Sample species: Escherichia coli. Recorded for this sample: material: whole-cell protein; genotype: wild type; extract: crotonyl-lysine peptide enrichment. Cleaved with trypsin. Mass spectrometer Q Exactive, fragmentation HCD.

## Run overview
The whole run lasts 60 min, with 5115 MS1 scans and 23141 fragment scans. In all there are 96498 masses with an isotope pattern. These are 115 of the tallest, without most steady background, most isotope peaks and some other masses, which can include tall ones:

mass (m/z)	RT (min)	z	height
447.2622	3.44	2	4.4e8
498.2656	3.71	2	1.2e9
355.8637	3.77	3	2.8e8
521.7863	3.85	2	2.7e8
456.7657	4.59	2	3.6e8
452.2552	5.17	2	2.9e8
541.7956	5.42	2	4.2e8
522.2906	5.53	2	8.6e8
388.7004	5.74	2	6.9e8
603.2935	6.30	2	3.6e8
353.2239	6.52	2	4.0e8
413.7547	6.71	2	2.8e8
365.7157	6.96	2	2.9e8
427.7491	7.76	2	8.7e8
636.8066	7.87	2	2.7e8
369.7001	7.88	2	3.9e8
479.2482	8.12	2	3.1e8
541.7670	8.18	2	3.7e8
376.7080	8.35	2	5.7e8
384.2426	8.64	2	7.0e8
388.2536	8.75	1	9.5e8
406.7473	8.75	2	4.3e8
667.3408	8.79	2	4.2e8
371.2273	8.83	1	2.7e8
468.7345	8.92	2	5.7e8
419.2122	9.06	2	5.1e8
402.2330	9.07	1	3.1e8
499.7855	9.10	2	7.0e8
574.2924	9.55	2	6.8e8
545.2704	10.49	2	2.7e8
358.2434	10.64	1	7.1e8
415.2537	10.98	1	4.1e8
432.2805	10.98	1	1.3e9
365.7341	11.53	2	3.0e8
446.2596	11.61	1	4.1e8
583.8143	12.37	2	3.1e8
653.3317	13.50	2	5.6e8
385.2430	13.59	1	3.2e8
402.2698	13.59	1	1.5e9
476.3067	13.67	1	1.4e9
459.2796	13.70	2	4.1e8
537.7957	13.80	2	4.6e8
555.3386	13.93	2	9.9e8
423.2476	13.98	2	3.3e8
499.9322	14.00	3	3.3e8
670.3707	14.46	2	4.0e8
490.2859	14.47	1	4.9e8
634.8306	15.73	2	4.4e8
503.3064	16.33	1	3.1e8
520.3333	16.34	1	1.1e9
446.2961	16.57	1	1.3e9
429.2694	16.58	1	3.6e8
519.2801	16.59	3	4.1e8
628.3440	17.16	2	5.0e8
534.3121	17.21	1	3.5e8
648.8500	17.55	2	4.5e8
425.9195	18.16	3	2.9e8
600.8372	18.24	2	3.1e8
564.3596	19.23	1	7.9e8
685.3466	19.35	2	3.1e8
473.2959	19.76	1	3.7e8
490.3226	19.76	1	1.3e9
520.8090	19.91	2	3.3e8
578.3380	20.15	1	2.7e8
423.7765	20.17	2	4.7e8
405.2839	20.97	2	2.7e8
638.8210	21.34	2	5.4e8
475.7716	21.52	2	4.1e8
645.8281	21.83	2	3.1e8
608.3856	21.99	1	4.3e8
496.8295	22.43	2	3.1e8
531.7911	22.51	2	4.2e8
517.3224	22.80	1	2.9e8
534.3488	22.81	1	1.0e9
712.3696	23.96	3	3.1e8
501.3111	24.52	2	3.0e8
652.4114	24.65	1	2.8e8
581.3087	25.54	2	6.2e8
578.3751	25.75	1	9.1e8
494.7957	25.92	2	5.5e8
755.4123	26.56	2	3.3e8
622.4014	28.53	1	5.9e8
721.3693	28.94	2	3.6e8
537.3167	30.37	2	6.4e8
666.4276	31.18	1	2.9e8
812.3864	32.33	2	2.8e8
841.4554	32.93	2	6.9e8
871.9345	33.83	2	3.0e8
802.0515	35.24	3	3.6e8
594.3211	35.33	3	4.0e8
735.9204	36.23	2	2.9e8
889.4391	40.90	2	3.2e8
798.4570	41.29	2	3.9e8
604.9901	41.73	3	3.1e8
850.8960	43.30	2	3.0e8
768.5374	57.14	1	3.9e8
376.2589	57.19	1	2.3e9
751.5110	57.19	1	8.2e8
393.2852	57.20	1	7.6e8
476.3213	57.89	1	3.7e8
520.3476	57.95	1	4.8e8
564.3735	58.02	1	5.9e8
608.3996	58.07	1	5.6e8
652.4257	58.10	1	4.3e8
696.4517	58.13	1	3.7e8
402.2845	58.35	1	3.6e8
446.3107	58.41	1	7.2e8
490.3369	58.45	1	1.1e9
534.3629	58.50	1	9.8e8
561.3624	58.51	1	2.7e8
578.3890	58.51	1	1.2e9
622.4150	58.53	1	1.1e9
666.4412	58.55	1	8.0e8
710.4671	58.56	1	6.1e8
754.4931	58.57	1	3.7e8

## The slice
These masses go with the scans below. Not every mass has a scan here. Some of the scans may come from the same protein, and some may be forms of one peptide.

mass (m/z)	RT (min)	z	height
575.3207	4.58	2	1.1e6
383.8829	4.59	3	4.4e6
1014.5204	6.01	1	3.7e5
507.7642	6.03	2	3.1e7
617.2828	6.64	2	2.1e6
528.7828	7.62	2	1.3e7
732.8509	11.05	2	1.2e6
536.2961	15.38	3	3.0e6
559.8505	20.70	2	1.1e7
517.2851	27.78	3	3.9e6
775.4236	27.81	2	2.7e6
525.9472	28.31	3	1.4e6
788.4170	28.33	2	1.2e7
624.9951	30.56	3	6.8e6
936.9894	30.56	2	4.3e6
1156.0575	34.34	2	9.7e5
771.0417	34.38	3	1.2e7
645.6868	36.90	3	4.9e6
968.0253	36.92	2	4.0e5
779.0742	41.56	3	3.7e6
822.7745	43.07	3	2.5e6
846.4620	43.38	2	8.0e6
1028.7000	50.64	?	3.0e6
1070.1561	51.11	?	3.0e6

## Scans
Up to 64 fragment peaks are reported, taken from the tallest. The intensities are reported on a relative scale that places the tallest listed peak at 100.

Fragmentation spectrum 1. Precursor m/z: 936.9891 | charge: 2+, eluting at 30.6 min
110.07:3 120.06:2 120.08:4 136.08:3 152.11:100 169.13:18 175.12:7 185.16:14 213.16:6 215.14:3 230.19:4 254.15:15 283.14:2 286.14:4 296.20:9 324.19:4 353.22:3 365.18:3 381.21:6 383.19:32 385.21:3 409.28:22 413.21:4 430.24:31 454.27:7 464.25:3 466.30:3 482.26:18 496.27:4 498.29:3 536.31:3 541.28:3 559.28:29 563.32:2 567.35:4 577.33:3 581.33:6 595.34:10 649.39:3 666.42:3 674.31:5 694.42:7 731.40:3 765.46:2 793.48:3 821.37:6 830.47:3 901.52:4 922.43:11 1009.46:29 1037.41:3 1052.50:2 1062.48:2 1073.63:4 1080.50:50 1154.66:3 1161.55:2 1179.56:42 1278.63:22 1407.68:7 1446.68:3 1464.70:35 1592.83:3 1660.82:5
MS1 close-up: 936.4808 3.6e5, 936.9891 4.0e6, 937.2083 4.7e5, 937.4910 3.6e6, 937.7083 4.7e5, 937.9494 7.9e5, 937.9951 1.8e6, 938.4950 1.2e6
Best candidate: LVK[Crotonyl]GEVVASTFDEPASR
Probability correct: 0.99
Other candidates: none found
Identified fragments: 120.08 immonium F; 175.12 y1; 185.16 a2; 213.16 b2; 254.15 internal K[Crotonyl]G; 286.14 internal GEV; 296.20 internal VK[Crotonyl]; 353.22 internal VK[Crotonyl]G; 365.18 internal K[Crotonyl]GE-H2O; 383.19 internal K[Crotonyl]GE; 385.21 internal GEVV; 409.28 b3; 413.21 y4-NH3; 430.24 y4; 466.30 b4; 482.26 internal VK[Crotonyl]GE; 541.28 y5-H2O; 559.28 y5; 567.35 a5; 577.33 b5-H2O; 595.34 b5; 666.42 a6; 674.31 y6; 694.42 b6; 793.48 b7; 821.37 y7; 922.43 y8; 1009.46 y9; 1062.48 y10-H2O; 1080.50 y10; 1161.55 y11-H2O; 1179.56 y11; 1278.63 y12; 1407.68 y13; 1446.68 y14-H2O; 1464.70 y14; 1660.82 y15

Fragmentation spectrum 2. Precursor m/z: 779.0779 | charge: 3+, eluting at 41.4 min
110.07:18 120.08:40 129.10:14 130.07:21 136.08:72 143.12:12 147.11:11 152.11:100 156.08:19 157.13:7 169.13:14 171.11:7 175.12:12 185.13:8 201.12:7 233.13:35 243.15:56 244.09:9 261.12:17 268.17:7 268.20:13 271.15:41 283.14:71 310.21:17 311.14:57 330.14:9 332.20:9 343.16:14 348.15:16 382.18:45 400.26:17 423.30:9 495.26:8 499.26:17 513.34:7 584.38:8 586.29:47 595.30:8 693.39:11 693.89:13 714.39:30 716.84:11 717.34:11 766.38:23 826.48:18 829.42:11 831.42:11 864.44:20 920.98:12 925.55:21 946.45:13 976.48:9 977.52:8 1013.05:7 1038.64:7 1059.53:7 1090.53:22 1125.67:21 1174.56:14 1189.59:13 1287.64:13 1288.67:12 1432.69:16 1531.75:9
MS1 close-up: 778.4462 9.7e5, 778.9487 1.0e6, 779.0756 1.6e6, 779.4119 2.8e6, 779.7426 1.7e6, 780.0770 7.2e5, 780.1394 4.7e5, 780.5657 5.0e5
Best candidate: YFALLK[Crotonyl]VNEVNFDKPENAR
Probability correct: 0.99
Other candidates: none found
Identified fragments: 120.08 immonium F; 136.08 immonium Y; 157.13 internal AL-CO; 175.12 y1; 185.13 internal AL; 244.09 internal NE; 283.14 a2; 310.21 internal LK[Crotonyl]; 311.14 b2; 332.20 internal FAL; 343.16 internal VNE; 382.18 b3; 423.30 internal LLK[Crotonyl]; 495.26 b4; 586.29 y5; 595.30 y10++; 714.39 y6; 716.84 y12++; 717.34 y12++ isotope; 766.38 y13++; 829.42 y7; 864.44 y14++; 920.98 y15++; 976.48 y8; 977.52 y16++; 1013.05 y17++; 1090.53 y9; 1189.59 y10; 1432.69 y12; 1531.75 y13

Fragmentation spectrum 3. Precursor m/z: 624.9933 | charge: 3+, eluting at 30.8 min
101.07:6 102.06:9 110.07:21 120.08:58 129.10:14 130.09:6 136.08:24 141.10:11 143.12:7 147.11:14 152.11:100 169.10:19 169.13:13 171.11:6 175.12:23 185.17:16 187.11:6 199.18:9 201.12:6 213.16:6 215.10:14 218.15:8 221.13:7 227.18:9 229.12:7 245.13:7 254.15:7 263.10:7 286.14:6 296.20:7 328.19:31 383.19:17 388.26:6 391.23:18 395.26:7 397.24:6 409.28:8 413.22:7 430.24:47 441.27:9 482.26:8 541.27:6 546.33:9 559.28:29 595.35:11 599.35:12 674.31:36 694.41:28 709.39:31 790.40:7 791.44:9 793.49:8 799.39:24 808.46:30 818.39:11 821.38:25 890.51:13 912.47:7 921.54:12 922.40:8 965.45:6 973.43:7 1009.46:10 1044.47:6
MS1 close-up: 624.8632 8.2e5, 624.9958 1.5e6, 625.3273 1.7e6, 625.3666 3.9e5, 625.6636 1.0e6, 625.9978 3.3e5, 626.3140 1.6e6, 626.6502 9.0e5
Same neutral mass as scan 1, at another charge and at about the same time. The peaks in common include scan 1's b6, b7, y1, y4, y5, y6, y7 and y9.
Best candidate: LVK[Crotonyl]GEVVASTFDEPASR
Probability correct: 0.99
Other candidates: none found
Identified fragments: 102.06 immonium E; 120.08 immonium F; 175.12 y1; 185.17 a2; 213.16 b2; 245.13 y2-NH3; 286.14 internal GEV; 328.19 internal EVV; 383.19 internal K[Crotonyl]GE; 397.24 b7++; 409.28 b3; 413.22 y4-NH3; 430.24 y4; 482.26 internal VK[Crotonyl]GE; 541.27 y5-H2O; 559.28 y5; 595.35 b5; 674.31 y6; 694.41 b6; 793.49 b7; 821.38 y7; 1009.46 y9

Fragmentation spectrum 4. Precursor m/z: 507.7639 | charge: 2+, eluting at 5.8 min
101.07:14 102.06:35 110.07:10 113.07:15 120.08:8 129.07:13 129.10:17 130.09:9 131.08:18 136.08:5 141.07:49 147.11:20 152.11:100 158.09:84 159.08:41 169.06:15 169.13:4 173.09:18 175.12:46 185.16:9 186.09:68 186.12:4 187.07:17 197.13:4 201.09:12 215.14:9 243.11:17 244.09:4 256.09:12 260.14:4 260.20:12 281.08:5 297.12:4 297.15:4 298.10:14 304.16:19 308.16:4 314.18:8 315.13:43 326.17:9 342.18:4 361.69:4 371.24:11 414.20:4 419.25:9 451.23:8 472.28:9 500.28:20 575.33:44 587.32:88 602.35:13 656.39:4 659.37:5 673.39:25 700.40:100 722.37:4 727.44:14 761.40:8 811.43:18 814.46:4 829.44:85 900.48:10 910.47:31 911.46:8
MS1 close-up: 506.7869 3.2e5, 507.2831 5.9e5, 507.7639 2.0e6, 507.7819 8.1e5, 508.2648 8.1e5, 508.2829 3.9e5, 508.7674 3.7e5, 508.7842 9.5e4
Best candidate: NAELSK[Crotonyl]ER
Probability correct: 0.99
Other candidates: none found
Identified fragments: 102.06 immonium E; 158.09 a2; 169.06 b2-NH3; 173.09 internal AE-CO; 175.12 y1; 186.09 b2; 201.09 internal AE; 297.12 b3-H2O; 298.10 b3-NH3; 304.16 y2; 308.16 internal K[Crotonyl]E-H2O; 315.13 b3; 326.17 internal K[Crotonyl]E; 500.28 y3; 587.32 y4; 700.40 y5; 811.43 y6-H2O; 829.44 y6; 900.48 y7

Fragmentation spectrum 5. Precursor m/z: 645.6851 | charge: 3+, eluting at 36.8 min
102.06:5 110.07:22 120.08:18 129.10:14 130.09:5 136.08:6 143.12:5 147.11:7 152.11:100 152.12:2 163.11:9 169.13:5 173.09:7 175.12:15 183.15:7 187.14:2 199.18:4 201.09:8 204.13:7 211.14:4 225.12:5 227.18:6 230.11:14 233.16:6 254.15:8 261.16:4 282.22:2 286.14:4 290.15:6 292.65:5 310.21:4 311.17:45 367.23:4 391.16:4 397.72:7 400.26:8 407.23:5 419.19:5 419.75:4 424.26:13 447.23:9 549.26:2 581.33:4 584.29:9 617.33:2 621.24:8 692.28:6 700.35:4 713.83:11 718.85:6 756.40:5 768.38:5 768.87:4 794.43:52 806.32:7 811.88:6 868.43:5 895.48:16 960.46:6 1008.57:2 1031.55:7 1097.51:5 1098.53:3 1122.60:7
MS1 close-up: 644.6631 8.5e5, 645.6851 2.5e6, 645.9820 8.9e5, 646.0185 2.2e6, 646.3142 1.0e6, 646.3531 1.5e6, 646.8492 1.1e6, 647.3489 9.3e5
Best candidate: NK[Crotonyl]ILFENLTPLHANSR
Probability correct: 0.99
Other candidates: none found
Identified fragments: 102.06 immonium E; 110.07 immonium H; 120.08 immonium F; 175.12 y1; 292.65 y5++; 311.17 b2; 391.16 internal FEN; 397.72 y7++; 407.23 b6++; 424.26 b3; 447.23 y4; 584.29 y5; 756.40 y13++; 794.43 y7; 895.48 y8; 1008.57 y9; 1122.60 y10

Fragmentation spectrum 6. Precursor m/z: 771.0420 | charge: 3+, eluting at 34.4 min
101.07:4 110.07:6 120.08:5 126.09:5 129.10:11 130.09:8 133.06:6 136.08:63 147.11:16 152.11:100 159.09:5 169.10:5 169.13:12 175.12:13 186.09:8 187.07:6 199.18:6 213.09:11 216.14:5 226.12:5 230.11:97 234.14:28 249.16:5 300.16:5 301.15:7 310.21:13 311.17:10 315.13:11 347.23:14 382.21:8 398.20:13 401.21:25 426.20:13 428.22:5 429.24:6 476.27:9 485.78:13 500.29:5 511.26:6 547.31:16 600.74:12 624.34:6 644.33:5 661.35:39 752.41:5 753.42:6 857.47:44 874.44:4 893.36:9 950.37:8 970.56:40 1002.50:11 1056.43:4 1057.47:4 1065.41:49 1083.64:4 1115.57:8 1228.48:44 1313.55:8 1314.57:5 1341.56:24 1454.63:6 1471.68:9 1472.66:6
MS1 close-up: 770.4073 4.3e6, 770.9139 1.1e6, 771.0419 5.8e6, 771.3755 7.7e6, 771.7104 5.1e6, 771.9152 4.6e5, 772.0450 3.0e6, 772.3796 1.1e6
Best candidate: GDYEDRVDDYIIK[Crotonyl]NAELSK
Probability correct: 0.99
Other candidates: none found
Identified fragments: 129.10 y1-H2O; 130.09 y1-NH3; 136.08 immonium Y; 147.11 y1; 186.09 internal NA; 216.14 y2-H2O; 234.14 y2; 310.21 internal IK[Crotonyl]; 311.17 internal K[Crotonyl]N; 315.13 internal NAE; 347.23 y3; 382.21 internal K[Crotonyl]NA; 428.22 internal NAEL; 429.24 y7++; 476.27 y4; 485.78 y8++; 511.26 internal K[Crotonyl]NAE; 547.31 y5; 644.33 y6-NH3; 661.35 y6; 857.47 y7; 970.56 y8; 1065.41 b9; 1083.64 y9; 1228.48 b10; 1341.56 b11; 1454.63 b12

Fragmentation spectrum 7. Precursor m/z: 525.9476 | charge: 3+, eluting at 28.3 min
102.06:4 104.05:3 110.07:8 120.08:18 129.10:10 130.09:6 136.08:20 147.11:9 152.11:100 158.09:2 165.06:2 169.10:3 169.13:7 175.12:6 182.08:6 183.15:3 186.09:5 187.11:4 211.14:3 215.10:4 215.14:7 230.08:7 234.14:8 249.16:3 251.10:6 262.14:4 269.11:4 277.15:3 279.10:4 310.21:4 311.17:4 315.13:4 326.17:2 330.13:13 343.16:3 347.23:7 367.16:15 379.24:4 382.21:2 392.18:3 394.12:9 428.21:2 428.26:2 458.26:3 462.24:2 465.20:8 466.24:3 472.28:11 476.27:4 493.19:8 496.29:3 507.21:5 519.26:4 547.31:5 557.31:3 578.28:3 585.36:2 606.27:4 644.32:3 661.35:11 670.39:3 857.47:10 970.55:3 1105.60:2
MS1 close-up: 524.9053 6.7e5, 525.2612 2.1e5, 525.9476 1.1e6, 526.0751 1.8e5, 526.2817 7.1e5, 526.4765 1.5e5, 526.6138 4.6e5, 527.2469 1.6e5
Relative to scan 6, this peptide measures about 735.28 Da lighter. Shared peaks include that scan's y1, y2, y3, y4, y5, y6, y7 and y8. Shifted by that mass: scan 6's b9 to 330.13 (b3 here), b10 to 493.19 (b4 here), b11 to 606.27 (b5 here).
Best candidate: VDDYIIK[Crotonyl]NAELSK
Probability correct: 0.99
Other candidates: none found
Identified fragments: 102.06 immonium E; 129.10 y1-H2O; 130.09 y1-NH3; 136.08 immonium Y; 147.11 y1; 187.11 a2; 215.10 b2; 234.14 y2; 315.13 internal NAE; 330.13 b3; 347.23 y3; 382.21 internal K[Crotonyl]NA; 392.18 internal DYI; 394.12 internal DDY; 428.21 internal NAEL; 458.26 y4-H2O; 465.20 a4; 476.27 y4; 493.19 b4; 507.21 internal DDYI; 547.31 y5; 578.28 a5; 606.27 b5; 644.32 y6-NH3; 661.35 y6; 857.47 y7; 970.55 y8

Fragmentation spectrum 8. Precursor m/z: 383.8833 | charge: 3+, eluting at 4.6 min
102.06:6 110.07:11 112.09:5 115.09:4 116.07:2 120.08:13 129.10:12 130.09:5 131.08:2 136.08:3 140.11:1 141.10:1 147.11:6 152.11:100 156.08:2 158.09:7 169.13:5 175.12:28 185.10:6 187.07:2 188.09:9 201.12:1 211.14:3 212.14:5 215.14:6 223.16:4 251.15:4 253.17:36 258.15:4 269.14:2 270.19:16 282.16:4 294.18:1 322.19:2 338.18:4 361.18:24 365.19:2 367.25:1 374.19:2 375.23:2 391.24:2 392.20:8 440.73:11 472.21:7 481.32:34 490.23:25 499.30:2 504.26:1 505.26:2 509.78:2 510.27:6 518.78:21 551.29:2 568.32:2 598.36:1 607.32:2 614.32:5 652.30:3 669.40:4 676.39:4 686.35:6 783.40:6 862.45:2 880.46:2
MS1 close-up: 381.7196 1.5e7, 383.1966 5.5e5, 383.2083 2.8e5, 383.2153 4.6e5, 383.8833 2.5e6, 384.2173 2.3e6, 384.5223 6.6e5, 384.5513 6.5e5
Best candidate: IRPPK[Crotonyl]EGER
Probability correct: 0.99
Other candidates: none found
Identified fragments: 102.06 immonium E; 112.09 immonium R-NH3; 158.09 y1-NH3; 175.12 y1; 187.07 internal EG; 253.17 b2-NH3; 270.19 b2; 294.18 internal PK[Crotonyl]; 361.18 y3; 367.25 b3; 391.24 internal PPK[Crotonyl]; 392.20 y6++; 440.73 y7++; 472.21 y4-H2O; 490.23 y4; 509.78 y8-H2O++; 510.27 y8-NH3++; 518.78 y8++; 686.35 y5; 783.40 y6; 862.45 y7-H2O; 880.46 y7

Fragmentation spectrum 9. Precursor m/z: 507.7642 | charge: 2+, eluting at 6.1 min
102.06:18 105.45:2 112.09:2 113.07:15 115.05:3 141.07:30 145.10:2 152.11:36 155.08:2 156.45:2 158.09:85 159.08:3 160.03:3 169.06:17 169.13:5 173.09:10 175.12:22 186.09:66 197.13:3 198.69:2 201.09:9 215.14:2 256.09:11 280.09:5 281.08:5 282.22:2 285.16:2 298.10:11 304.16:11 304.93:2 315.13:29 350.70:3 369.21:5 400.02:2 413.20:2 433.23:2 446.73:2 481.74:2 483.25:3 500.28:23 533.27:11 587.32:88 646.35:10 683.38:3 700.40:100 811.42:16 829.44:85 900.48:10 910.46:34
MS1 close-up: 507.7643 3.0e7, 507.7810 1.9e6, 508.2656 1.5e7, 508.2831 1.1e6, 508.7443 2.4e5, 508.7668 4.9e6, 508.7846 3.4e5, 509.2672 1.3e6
The same precursor as scan 4 and at about the same time. Shared peaks include scan 4's b3, y1, y2, y3, y4, y5, y6 and y7.
Best candidate: NAELSK[Crotonyl]ER
Probability correct: 0.99
Other candidates: none found
Identified fragments: 102.06 immonium E; 112.09 immonium R-NH3; 158.09 a2; 169.06 b2-NH3; 173.09 internal AE-CO; 175.12 y1; 186.09 b2; 201.09 internal AE; 285.16 y4-H2O++; 298.10 b3-NH3; 304.16 y2; 315.13 b3; 350.70 y5++; 413.20 internal SK[Crotonyl]E; 500.28 y3; 587.32 y4; 700.40 y5; 811.42 y6-H2O; 829.44 y6; 900.48 y7

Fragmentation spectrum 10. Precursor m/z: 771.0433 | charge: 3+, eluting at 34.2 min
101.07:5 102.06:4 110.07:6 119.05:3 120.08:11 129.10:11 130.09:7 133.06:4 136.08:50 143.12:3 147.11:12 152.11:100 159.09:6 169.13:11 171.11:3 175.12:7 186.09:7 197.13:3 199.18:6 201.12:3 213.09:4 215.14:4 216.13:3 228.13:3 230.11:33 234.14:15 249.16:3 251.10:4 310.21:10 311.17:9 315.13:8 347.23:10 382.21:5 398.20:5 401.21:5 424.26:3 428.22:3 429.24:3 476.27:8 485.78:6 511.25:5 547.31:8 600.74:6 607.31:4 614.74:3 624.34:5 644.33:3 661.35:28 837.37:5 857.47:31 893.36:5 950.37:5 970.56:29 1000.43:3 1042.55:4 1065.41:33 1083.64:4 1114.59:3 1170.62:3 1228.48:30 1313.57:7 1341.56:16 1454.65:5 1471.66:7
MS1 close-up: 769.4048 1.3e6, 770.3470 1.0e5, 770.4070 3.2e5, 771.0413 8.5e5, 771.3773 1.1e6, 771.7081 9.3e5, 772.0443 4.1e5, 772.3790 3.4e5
Same precursor as scan 6 and at about the same time. Recurring here: scan 6's y4, y5, y6, y7, y7++, y8, y8++ and y9.
Best candidate: GDYEDRVDDYIIK[Crotonyl]NAELSK
Probability correct: 0.99
Other candidates: none found
Identified fragments: 102.06 immonium E; 129.10 y1-H2O; 130.09 y1-NH3; 136.08 immonium Y; 147.11 y1; 186.09 internal NA; 201.12 internal LS; 216.13 y2-H2O; 234.14 y2; 310.21 internal IK[Crotonyl]; 311.17 internal K[Crotonyl]N; 315.13 internal NAE; 347.23 y3; 382.21 internal K[Crotonyl]NA; 424.26 internal IK[Crotonyl]N; 428.22 internal NAEL; 429.24 y7++; 476.27 y4; 485.78 y8++; 511.25 internal K[Crotonyl]NAE; 547.31 y5; 614.74 b10++; 644.33 y6-NH3; 661.35 y6; 857.47 y7; 970.56 y8; 1065.41 b9; 1083.64 y9; 1228.48 b10; 1313.57 a11; 1341.56 b11; 1454.65 b12

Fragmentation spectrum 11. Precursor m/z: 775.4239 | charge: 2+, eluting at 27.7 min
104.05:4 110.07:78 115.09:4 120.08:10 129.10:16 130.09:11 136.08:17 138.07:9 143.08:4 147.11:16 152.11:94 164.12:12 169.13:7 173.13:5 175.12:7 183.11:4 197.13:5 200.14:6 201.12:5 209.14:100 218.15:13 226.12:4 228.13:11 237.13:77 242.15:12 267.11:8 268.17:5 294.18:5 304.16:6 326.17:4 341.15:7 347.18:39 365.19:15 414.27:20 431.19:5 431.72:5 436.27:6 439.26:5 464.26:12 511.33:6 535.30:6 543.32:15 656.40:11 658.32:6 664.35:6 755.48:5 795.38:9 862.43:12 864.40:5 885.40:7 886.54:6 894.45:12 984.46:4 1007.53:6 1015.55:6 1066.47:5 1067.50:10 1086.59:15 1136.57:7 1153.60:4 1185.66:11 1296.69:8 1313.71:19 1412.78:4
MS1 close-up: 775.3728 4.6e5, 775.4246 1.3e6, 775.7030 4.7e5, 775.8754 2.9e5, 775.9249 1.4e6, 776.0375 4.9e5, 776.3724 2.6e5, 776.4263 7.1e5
Best candidate: HVQVAEMVIEK[Crotonyl]AK
Probability correct: 0.99
Other candidates: none found
Identified fragments: 104.05 immonium M; 110.07 immonium H; 129.10 y1-H2O; 130.09 y1-NH3; 147.11 y1; 200.14 y2-H2O; 201.12 y2-NH3; 209.14 a2; 218.15 y2; 228.13 internal VQ; 237.13 b2; 268.17 internal K[Crotonyl]A; 326.17 internal EK[Crotonyl]; 347.18 b3-H2O; 365.19 b3; 414.27 y3; 431.19 internal VAEM; 436.27 a4; 439.26 internal IEK[Crotonyl]; 464.26 b4; 535.30 b5; 543.32 y4; 656.40 y5; 664.35 b6; 755.48 y6; 795.38 b7; 894.45 b8; 1007.53 b9; 1015.55 y8; 1086.59 y9; 1136.57 b10; 1185.66 y10; 1296.69 y11-NH3; 1313.71 y11; 1412.78 y12

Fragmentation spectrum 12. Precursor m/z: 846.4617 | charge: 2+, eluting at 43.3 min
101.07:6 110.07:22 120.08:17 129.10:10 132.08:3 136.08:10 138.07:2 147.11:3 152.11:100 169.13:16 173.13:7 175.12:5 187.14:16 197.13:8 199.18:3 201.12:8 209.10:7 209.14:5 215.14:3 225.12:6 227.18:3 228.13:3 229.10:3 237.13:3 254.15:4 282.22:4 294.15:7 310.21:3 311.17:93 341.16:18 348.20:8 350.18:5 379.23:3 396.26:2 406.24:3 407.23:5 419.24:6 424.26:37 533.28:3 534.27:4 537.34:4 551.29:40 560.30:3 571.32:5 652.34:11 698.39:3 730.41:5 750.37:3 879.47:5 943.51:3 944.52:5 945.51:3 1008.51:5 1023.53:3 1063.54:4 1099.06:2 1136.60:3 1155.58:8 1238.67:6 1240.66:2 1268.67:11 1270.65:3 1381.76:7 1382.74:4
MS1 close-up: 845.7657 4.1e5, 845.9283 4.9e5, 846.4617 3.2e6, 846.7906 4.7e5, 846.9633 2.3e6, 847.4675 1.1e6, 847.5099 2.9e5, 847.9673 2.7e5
Relative to scan 5, the neutral mass is about 243.12 Da lighter. Recurring here: that scan's b2 and b3. Moved by the same mass: scan 5's y5 to 341.16 (y3 here), y7 to 551.29 (y5 here), y8 to 652.34 (y6 here), y10 to 879.47 (y8 here).
Best candidate: NK[Crotonyl]ILFENLTPLHAN
Probability correct: 0.90
Other candidates: none found
Identified fragments: 110.07 immonium H; 120.08 immonium F; 187.14 internal LT-CO; 197.13 internal LT-H2O; 199.18 internal IL-CO; 209.10 internal HA; 215.14 internal LT; 227.18 internal IL; 228.13 internal NL; 282.22 internal K[Crotonyl]I-CO; 294.15 b2-NH3; 310.21 internal K[Crotonyl]I; 311.17 b2; 341.16 y3; 348.20 internal PLH; 396.26 a3; 406.24 b3-H2O; 407.23 b3-NH3; 419.24 internal PLHA; 424.26 b3; 534.27 y5-NH3; 537.34 b4; 551.29 y5; 571.32 b9++; 652.34 y6; 879.47 y8; 1008.51 y9; 1155.58 y10; 1238.67 b10; 1268.67 y11; 1381.76 y12

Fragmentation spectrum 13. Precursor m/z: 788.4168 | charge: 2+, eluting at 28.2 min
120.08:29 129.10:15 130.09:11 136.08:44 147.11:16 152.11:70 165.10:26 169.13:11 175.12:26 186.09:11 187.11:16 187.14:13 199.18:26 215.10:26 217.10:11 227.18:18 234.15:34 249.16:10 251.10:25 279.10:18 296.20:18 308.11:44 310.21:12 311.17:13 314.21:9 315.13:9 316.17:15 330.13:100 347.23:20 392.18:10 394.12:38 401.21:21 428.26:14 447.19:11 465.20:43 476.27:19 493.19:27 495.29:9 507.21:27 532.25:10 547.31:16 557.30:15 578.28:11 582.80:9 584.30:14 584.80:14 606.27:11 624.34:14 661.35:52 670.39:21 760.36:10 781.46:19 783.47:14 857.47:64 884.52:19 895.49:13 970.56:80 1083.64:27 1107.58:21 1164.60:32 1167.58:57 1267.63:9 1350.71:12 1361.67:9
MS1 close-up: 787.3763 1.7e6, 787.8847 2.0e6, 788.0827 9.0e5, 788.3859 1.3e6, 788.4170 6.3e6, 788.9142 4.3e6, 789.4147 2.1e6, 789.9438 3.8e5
Same neutral mass as scan 7, at another charge and at about the same time. Shared peaks include scan 7's y1, y2, y3, y4, y5, y6, y7 and y8.
Best candidate: VDDYIIK[Crotonyl]NAELSK
Probability correct: 0.99
Other candidates: none found
Identified fragments: 129.10 y1-H2O; 130.09 y1-NH3; 136.08 immonium Y; 147.11 y1; 187.11 a2; 215.10 b2; 234.15 y2; 315.13 internal NAE; 330.13 b3; 347.23 y3; 392.18 internal DYI; 394.12 internal DDY; 465.20 a4; 476.27 y4; 493.19 b4; 495.29 internal IK[Crotonyl]NA; 507.21 internal DDYI; 547.31 y5; 578.28 a5; 606.27 b5; 661.35 y6; 857.47 y7; 970.56 y8; 1083.64 y9

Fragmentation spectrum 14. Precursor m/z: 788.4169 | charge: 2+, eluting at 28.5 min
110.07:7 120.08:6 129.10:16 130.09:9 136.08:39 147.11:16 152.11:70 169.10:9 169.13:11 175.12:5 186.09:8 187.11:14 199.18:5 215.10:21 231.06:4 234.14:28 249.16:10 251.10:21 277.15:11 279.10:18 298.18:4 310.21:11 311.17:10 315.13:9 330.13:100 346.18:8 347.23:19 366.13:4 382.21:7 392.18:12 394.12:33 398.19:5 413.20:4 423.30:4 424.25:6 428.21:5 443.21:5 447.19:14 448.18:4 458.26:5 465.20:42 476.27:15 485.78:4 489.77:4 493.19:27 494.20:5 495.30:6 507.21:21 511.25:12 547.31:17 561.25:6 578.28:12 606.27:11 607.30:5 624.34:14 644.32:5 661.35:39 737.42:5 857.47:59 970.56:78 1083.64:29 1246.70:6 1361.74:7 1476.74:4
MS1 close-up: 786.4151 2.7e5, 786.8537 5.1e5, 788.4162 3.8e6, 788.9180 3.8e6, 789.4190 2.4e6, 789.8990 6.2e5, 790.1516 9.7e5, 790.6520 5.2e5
Same precursor as scan 13 and at about the same time. The peaks in common include that scan's y2, y3, y4, y5, y6, y7, y8 and y9.
Best candidate: VDDYIIK[Crotonyl]NAELSK
Probability correct: 0.99
Other candidates: none found
Identified fragments: 129.10 y1-H2O; 130.09 y1-NH3; 136.08 immonium Y; 147.11 y1; 186.09 internal NA; 187.11 a2; 215.10 b2; 231.06 internal DD; 234.14 y2; 249.16 internal YI-CO; 251.10 internal DY-CO; 277.15 internal YI; 279.10 internal DY; 310.21 internal IK[Crotonyl]; 311.17 internal K[Crotonyl]N; 315.13 internal NAE; 330.13 b3; 347.23 y3; 382.21 internal K[Crotonyl]NA; 392.18 internal DYI; 394.12 internal DDY; 423.30 internal IIK[Crotonyl]; 424.25 internal IK[Crotonyl]N; 428.21 internal NAEL; 458.26 y4-H2O; 465.20 a4; 476.27 y4; 485.78 y8++; 493.19 b4; 495.30 internal IK[Crotonyl]NA; 507.21 internal DDYI; 511.25 internal K[Crotonyl]NAE; 547.31 y5; 578.28 a5; 606.27 b5; 644.32 y6-NH3; 661.35 y6; 857.47 y7; 970.56 y8; 1083.64 y9; 1246.70 y10; 1361.74 y11

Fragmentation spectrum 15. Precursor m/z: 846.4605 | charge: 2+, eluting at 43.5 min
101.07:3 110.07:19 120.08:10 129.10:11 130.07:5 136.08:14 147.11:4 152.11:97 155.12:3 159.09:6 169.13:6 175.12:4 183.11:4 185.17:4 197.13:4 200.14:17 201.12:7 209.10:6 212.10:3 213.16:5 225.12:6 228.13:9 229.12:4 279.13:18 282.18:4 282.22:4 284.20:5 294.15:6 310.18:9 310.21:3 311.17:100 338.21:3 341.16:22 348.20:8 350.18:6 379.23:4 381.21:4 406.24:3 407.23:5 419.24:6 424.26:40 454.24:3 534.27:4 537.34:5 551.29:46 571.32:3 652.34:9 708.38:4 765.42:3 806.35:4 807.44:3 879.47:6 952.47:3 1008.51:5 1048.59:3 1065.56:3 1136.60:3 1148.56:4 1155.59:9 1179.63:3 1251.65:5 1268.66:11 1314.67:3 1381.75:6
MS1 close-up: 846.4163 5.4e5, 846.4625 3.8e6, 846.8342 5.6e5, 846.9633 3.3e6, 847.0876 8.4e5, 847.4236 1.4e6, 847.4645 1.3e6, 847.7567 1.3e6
Same precursor as scan 12 and at about the same time. Shared peaks include scan 12's y3, y5, y6, y8, y9, y10, y11 and y12.
Best candidate: NK[Crotonyl]ILFENLTPLHAN
Probability correct: 0.90
Other candidates: none found
Identified fragments: 110.07 immonium H; 120.08 immonium F; 200.14 internal NL-CO; 209.10 internal HA; 228.13 internal NL; 282.22 internal K[Crotonyl]I-CO; 294.15 b2-NH3; 310.21 internal K[Crotonyl]I; 311.17 b2; 341.16 y3; 348.20 internal PLH; 406.24 b3-H2O; 407.23 b3-NH3; 419.24 internal PLHA; 424.26 b3; 454.24 y4; 534.27 y5-NH3; 537.34 b4; 551.29 y5; 571.32 b9++; 652.34 y6; 765.42 y7; 879.47 y8; 1008.51 y9; 1155.59 y10; 1251.65 y11-NH3; 1268.66 y11; 1381.75 y12

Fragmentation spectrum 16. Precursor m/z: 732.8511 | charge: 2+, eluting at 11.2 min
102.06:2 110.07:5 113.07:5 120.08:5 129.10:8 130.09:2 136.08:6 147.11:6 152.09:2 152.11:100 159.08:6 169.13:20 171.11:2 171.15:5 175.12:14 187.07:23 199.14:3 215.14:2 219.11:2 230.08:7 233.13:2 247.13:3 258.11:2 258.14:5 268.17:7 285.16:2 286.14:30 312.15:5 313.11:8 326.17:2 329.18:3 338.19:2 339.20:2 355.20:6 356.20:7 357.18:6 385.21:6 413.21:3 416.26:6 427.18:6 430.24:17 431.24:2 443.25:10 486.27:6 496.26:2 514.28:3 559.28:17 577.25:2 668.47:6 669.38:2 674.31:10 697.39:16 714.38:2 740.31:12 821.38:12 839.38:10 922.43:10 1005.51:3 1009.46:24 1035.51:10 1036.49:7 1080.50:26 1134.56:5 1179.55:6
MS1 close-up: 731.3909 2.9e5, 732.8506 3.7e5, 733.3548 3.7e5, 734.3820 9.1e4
Against scan 3, this peptide measures about 408.27 Da lighter. Recurring here: that scan's y1, y4, y5, y6, y7 and y9. Shifted by that mass: scan 3's b5 to 187.07 (b2 here), b6 to 286.14 (b3 here), b7 to 385.21 (b4 here).
Best candidate: GEVVASTFDEPASR
Probability correct: 0.99
Other candidates: none found
Identified fragments: 102.06 immonium E; 120.08 immonium F; 159.08 a2; 175.12 y1; 187.07 b2; 258.14 a3; 286.14 b3; 385.21 b4; 413.21 y4-NH3; 430.24 y4; 559.28 y5; 674.31 y6; 821.38 y7; 922.43 y8; 1009.46 y9; 1080.50 y10

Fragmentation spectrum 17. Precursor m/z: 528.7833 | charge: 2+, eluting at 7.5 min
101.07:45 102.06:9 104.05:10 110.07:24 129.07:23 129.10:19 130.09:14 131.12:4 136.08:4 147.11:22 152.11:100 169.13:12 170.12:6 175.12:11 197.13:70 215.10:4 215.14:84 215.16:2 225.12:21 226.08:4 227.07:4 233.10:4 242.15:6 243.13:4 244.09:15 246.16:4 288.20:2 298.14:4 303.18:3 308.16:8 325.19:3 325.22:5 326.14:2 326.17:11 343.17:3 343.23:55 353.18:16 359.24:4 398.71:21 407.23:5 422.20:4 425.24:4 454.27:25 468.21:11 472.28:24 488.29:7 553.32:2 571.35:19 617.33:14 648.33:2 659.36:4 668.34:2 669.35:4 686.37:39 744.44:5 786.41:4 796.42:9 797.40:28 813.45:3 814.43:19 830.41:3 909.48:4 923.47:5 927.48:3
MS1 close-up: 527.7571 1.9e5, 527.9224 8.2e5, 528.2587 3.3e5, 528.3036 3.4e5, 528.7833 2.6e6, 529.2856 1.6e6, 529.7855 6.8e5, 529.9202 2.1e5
Best candidate: EIQDVEK[Crotonyl]K
Probability correct: 0.99
Other candidates: none found
Identified fragments: 101.07 immonium Q; 102.06 a1; 129.10 y1-H2O; 130.09 y1-NH3; 147.11 y1; 215.10 internal DV; 215.14 a2; 225.12 b2-H2O; 242.15 internal IQ; 243.13 b2; 244.09 internal QD; 308.16 internal EK[Crotonyl]-H2O; 325.22 y2-H2O; 326.17 internal EK[Crotonyl]; 343.23 y2; 353.18 b3-H2O; 398.71 y6-H2O++; 407.23 internal VEK[Crotonyl]-H2O; 425.24 internal VEK[Crotonyl]; 454.27 y3-H2O; 468.21 b4-H2O; 472.28 y3; 571.35 y4; 669.35 y5-NH3; 686.37 y5; 796.42 y6-H2O; 797.40 y6-NH3; 814.43 y6

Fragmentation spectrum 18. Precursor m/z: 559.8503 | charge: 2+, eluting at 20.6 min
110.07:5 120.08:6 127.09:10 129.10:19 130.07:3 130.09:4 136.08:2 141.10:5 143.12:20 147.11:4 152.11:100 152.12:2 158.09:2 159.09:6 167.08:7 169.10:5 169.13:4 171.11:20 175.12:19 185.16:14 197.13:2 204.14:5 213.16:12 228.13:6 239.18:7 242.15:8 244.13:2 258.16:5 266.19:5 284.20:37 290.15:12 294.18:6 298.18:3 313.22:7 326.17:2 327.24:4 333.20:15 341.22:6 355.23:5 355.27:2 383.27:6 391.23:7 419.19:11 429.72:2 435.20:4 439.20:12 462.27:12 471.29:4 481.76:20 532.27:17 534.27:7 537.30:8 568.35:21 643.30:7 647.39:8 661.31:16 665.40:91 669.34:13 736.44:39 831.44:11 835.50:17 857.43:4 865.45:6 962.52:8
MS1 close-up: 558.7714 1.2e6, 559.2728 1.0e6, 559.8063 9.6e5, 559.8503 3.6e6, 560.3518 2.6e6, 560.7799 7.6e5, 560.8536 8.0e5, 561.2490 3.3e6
Best candidate: GLIVAPPK[Crotonyl]AGK
Probability correct: 0.99
Other candidates: none found
Identified fragments: 129.10 y1-H2O; 130.09 y1-NH3; 143.12 a2; 147.11 y1; 171.11 b2; 204.14 y2; 266.19 b3-H2O; 284.20 b3; 333.20 y6++; 355.27 a4; 383.27 b4; 391.23 internal PPK[Crotonyl]; 462.27 internal APPK[Crotonyl]; 471.29 y4; 568.35 y5; 665.40 y6; 736.44 y7; 835.50 y8

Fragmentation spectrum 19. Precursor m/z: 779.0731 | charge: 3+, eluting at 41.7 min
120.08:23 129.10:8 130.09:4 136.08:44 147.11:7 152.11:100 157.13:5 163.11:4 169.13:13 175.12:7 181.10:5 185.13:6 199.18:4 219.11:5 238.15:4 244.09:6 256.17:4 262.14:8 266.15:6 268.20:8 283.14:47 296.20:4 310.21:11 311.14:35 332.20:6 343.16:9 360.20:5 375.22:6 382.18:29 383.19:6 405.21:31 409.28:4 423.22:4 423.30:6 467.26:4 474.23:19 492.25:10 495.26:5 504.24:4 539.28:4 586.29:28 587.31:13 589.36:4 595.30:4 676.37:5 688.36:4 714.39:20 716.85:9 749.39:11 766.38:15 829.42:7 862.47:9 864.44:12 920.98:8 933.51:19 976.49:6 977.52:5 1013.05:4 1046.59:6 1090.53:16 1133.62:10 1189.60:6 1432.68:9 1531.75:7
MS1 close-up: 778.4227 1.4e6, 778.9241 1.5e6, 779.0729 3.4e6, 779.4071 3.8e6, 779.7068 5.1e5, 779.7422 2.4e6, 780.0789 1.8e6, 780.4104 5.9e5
Same precursor as scan 2 and at about the same time. Recurring here: scan 2's y12, y12++, y13, y13++, y14++, y15++, y16++ and y17++.
Best candidate: YFALLK[Crotonyl]VNEVNFDKPENAR
Probability correct: 0.99
Other candidates: none found
Identified fragments: 120.08 immonium F; 136.08 immonium Y; 157.13 internal AL-CO; 175.12 y1; 185.13 internal AL; 219.11 internal FA; 244.09 internal NE; 268.20 internal K[Crotonyl]V-CO; 283.14 a2; 296.20 internal K[Crotonyl]V; 310.21 internal LK[Crotonyl]; 311.14 b2; 332.20 internal FAL; 343.16 internal VNE; 360.20 y3; 382.18 b3; 409.28 internal LK[Crotonyl]V; 423.30 internal LLK[Crotonyl]; 495.26 b4; 539.28 internal K[Crotonyl]VNE; 586.29 y5; 595.30 y10++; 714.39 y6; 716.85 y12++; 766.38 y13++; 829.42 y7; 864.44 y14++; 920.98 y15++; 976.49 y8; 977.52 y16++; 1013.05 y17++; 1090.53 y9; 1189.60 y10; 1432.68 y12; 1531.75 y13

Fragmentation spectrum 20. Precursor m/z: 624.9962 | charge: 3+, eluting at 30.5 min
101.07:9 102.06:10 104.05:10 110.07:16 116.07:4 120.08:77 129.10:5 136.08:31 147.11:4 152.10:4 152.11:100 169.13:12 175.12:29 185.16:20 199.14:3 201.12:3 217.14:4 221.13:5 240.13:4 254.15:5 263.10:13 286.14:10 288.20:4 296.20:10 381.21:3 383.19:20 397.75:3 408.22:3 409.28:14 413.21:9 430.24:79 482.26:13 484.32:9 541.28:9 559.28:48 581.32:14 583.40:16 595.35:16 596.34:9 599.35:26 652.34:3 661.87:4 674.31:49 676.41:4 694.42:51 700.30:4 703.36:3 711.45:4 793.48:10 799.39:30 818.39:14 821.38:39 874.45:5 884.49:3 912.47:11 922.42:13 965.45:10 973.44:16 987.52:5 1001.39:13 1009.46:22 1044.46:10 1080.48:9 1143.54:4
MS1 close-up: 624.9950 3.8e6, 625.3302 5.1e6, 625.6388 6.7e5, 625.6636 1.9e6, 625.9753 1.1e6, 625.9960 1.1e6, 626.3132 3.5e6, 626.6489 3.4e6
The same neutral mass as scan 1, in a different charge state and at about the same time. Recurring here: that scan's b7, y1, y4, y5, y6, y7, y8 and y9.
Best candidate: LVK[Crotonyl]GEVVASTFDEPASR
Probability correct: 0.99
Other candidates: none found
Identified fragments: 102.06 immonium E; 120.08 immonium F; 175.12 y1; 185.16 a2; 199.14 internal VV; 254.15 internal K[Crotonyl]G; 263.10 internal FD; 286.14 internal GEV; 296.20 internal VK[Crotonyl]; 383.19 internal K[Crotonyl]GE; 409.28 b3; 413.21 y4-NH3; 430.24 y4; 482.26 internal VK[Crotonyl]GE; 541.28 y5-H2O; 559.28 y5; 595.35 b5; 674.31 y6; 676.41 b6-H2O; 694.42 b6; 793.48 b7; 821.38 y7; 922.42 y8; 1009.46 y9

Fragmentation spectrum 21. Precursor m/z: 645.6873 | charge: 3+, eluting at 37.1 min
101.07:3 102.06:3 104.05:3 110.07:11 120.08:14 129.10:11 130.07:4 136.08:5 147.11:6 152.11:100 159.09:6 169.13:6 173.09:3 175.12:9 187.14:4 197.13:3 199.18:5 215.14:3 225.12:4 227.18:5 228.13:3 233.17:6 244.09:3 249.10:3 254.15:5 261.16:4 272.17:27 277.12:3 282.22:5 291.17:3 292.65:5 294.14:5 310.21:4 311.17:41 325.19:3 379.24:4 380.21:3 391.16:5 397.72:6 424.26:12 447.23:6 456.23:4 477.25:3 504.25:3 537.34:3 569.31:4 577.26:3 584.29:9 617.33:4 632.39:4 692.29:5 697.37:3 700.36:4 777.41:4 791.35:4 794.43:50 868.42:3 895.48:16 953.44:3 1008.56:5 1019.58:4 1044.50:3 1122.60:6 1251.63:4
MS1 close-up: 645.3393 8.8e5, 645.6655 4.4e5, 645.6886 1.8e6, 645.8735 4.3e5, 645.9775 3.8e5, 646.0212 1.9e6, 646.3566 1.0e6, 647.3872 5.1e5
The same precursor as scan 5 and at about the same time. The peaks in common include that scan's y4, y5, y5++, y7, y7++, y8, y9 and y10.
Best candidate: NK[Crotonyl]ILFENLTPLHANSR
Probability correct: 0.99
Other candidates: none found
Identified fragments: 102.06 immonium E; 110.07 immonium H; 120.08 immonium F; 175.12 y1; 187.14 internal LT-CO; 197.13 internal LT-H2O; 199.18 internal IL-CO; 215.14 internal LT; 227.18 internal IL; 228.13 internal NL; 233.17 internal LF-CO; 244.09 internal EN; 261.16 internal LF; 277.12 internal FE; 282.22 internal K[Crotonyl]I-CO; 292.65 y5++; 294.14 b2-NH3; 310.21 internal K[Crotonyl]I; 311.17 b2; 391.16 internal FEN; 397.72 y7++; 424.26 b3; 447.23 y4; 504.25 internal LFEN; 537.34 b4; 584.29 y5; 617.33 y11-H2O++; 697.37 y6; 777.41 y7-NH3; 794.43 y7; 895.48 y8; 1008.56 y9; 1122.60 y10

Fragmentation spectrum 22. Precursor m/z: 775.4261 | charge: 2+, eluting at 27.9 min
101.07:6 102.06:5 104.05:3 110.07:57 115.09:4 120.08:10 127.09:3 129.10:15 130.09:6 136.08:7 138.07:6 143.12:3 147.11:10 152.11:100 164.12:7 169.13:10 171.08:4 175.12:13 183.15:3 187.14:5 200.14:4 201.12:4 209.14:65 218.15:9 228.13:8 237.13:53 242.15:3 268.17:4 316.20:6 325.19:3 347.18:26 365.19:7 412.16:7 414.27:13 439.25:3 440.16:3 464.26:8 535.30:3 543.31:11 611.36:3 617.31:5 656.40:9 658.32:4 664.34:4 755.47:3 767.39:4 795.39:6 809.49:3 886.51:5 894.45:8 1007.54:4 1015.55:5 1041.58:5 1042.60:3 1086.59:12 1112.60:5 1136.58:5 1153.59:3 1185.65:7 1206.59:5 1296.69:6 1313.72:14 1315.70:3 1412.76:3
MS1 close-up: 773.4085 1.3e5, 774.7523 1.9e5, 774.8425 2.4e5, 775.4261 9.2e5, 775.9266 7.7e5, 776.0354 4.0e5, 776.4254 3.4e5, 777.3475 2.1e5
The same precursor as scan 11 and at about the same time. Recurring here: scan 11's y3, y4, y5, y6, y8, y9, y10 and y11.
Best candidate: HVQVAEMVIEK[Crotonyl]AK
Probability correct: 0.99
Other candidates: none found
Identified fragments: 101.07 immonium Q; 102.06 immonium E; 104.05 immonium M; 110.07 immonium H; 129.10 y1-H2O; 130.09 y1-NH3; 147.11 y1; 200.14 y2-H2O; 201.12 y2-NH3; 209.14 a2; 218.15 y2; 228.13 internal VQ; 237.13 b2; 268.17 internal K[Crotonyl]A; 347.18 b3-H2O; 365.19 b3; 414.27 y3; 439.25 internal IEK[Crotonyl]; 464.26 b4; 535.30 b5; 543.31 y4; 656.40 y5; 664.34 b6; 755.47 y6; 767.39 a7; 795.39 b7; 886.51 y7; 894.45 b8; 1007.54 b9; 1015.55 y8; 1086.59 y9; 1136.58 b10; 1185.65 y10; 1296.69 y11-NH3; 1313.72 y11

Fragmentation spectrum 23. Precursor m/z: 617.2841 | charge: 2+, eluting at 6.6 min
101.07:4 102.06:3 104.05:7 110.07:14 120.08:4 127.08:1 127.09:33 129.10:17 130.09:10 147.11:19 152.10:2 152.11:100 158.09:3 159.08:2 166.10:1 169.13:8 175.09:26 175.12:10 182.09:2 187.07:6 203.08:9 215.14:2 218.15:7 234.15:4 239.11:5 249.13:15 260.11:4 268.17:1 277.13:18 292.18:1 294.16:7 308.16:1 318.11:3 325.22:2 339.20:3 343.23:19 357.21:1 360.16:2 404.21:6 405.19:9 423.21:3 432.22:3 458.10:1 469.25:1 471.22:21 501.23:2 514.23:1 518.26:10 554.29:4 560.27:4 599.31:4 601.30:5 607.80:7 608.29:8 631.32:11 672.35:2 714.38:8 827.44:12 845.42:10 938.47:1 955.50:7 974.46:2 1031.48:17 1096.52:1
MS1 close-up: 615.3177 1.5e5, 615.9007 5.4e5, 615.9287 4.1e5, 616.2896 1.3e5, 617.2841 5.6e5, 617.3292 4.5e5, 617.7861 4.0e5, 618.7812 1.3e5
Best candidate: AMGEMK[Crotonyl]NGEAK
Probability correct: 0.99
Other candidates: none found
Identified fragments: 102.06 immonium E; 104.05 immonium M; 129.10 y1-H2O; 130.09 y1-NH3; 147.11 y1; 175.09 a2; 203.08 b2; 218.15 y2; 260.11 b3; 318.11 internal MGE; 404.21 y4; 423.21 y7++; 501.23 y5-NH3; 514.23 internal GEMK[Crotonyl]; 518.26 y5; 714.38 y6; 845.42 y7; 974.46 y8; 1031.48 y9

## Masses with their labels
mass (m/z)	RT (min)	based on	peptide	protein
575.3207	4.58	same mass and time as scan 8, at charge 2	IRPPK[Crotonyl]EGER	rho
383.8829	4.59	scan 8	IRPPK[Crotonyl]EGER	rho
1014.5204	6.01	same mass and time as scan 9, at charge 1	NAELSK[Crotonyl]ER	tmaR
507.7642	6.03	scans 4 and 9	NAELSK[Crotonyl]ER	tmaR
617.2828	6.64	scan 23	AMGEMK[Crotonyl]NGEAK	tmaR
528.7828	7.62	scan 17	EIQDVEK[Crotonyl]K	tmaR
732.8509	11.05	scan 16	GEVVASTFDEPASR	rho
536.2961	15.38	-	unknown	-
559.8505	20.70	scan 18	GLIVAPPK[Crotonyl]AGK	rho
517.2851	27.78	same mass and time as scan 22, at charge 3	HVQVAEMVIEK[Crotonyl]AK	rho
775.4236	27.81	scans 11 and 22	HVQVAEMVIEK[Crotonyl]AK	rho
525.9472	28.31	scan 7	VDDYIIK[Crotonyl]NAELSK	tmaR
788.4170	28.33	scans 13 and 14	VDDYIIK[Crotonyl]NAELSK	tmaR
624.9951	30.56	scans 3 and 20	LVK[Crotonyl]GEVVASTFDEPASR	rho
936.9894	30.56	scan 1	LVK[Crotonyl]GEVVASTFDEPASR	rho
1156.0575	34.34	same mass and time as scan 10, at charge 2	GDYEDRVDDYIIK[Crotonyl]NAELSK	tmaR
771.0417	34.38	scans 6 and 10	GDYEDRVDDYIIK[Crotonyl]NAELSK	tmaR
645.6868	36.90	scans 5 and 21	NK[Crotonyl]ILFENLTPLHANSR	rho
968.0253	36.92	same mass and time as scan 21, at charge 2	NK[Crotonyl]ILFENLTPLHANSR	rho
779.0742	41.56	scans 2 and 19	YFALLK[Crotonyl]VNEVNFDKPENAR	rho
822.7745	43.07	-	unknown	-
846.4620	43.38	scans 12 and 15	NK[Crotonyl]ILFENLTPLHAN	rho
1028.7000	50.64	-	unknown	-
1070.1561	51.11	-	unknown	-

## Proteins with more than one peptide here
- Scans 1, 2, 3, 5, 8, 11, 12, 15, 16, 18, 19, 20, 21 and 22: 8 peptides of Transcription termination factor Rho (rho, P0AG32). These scans cover residues 101-144, 174-184 and 222-251 of its 419 residues.
- Scans 4, 6, 7, 9, 10, 13, 14, 17 and 23: 5 peptides of Pole-localizer protein TmaR (tmaR, P0A8M8). These scans cover residues 27-34, 70-90 and 99-109 of its 109 residues.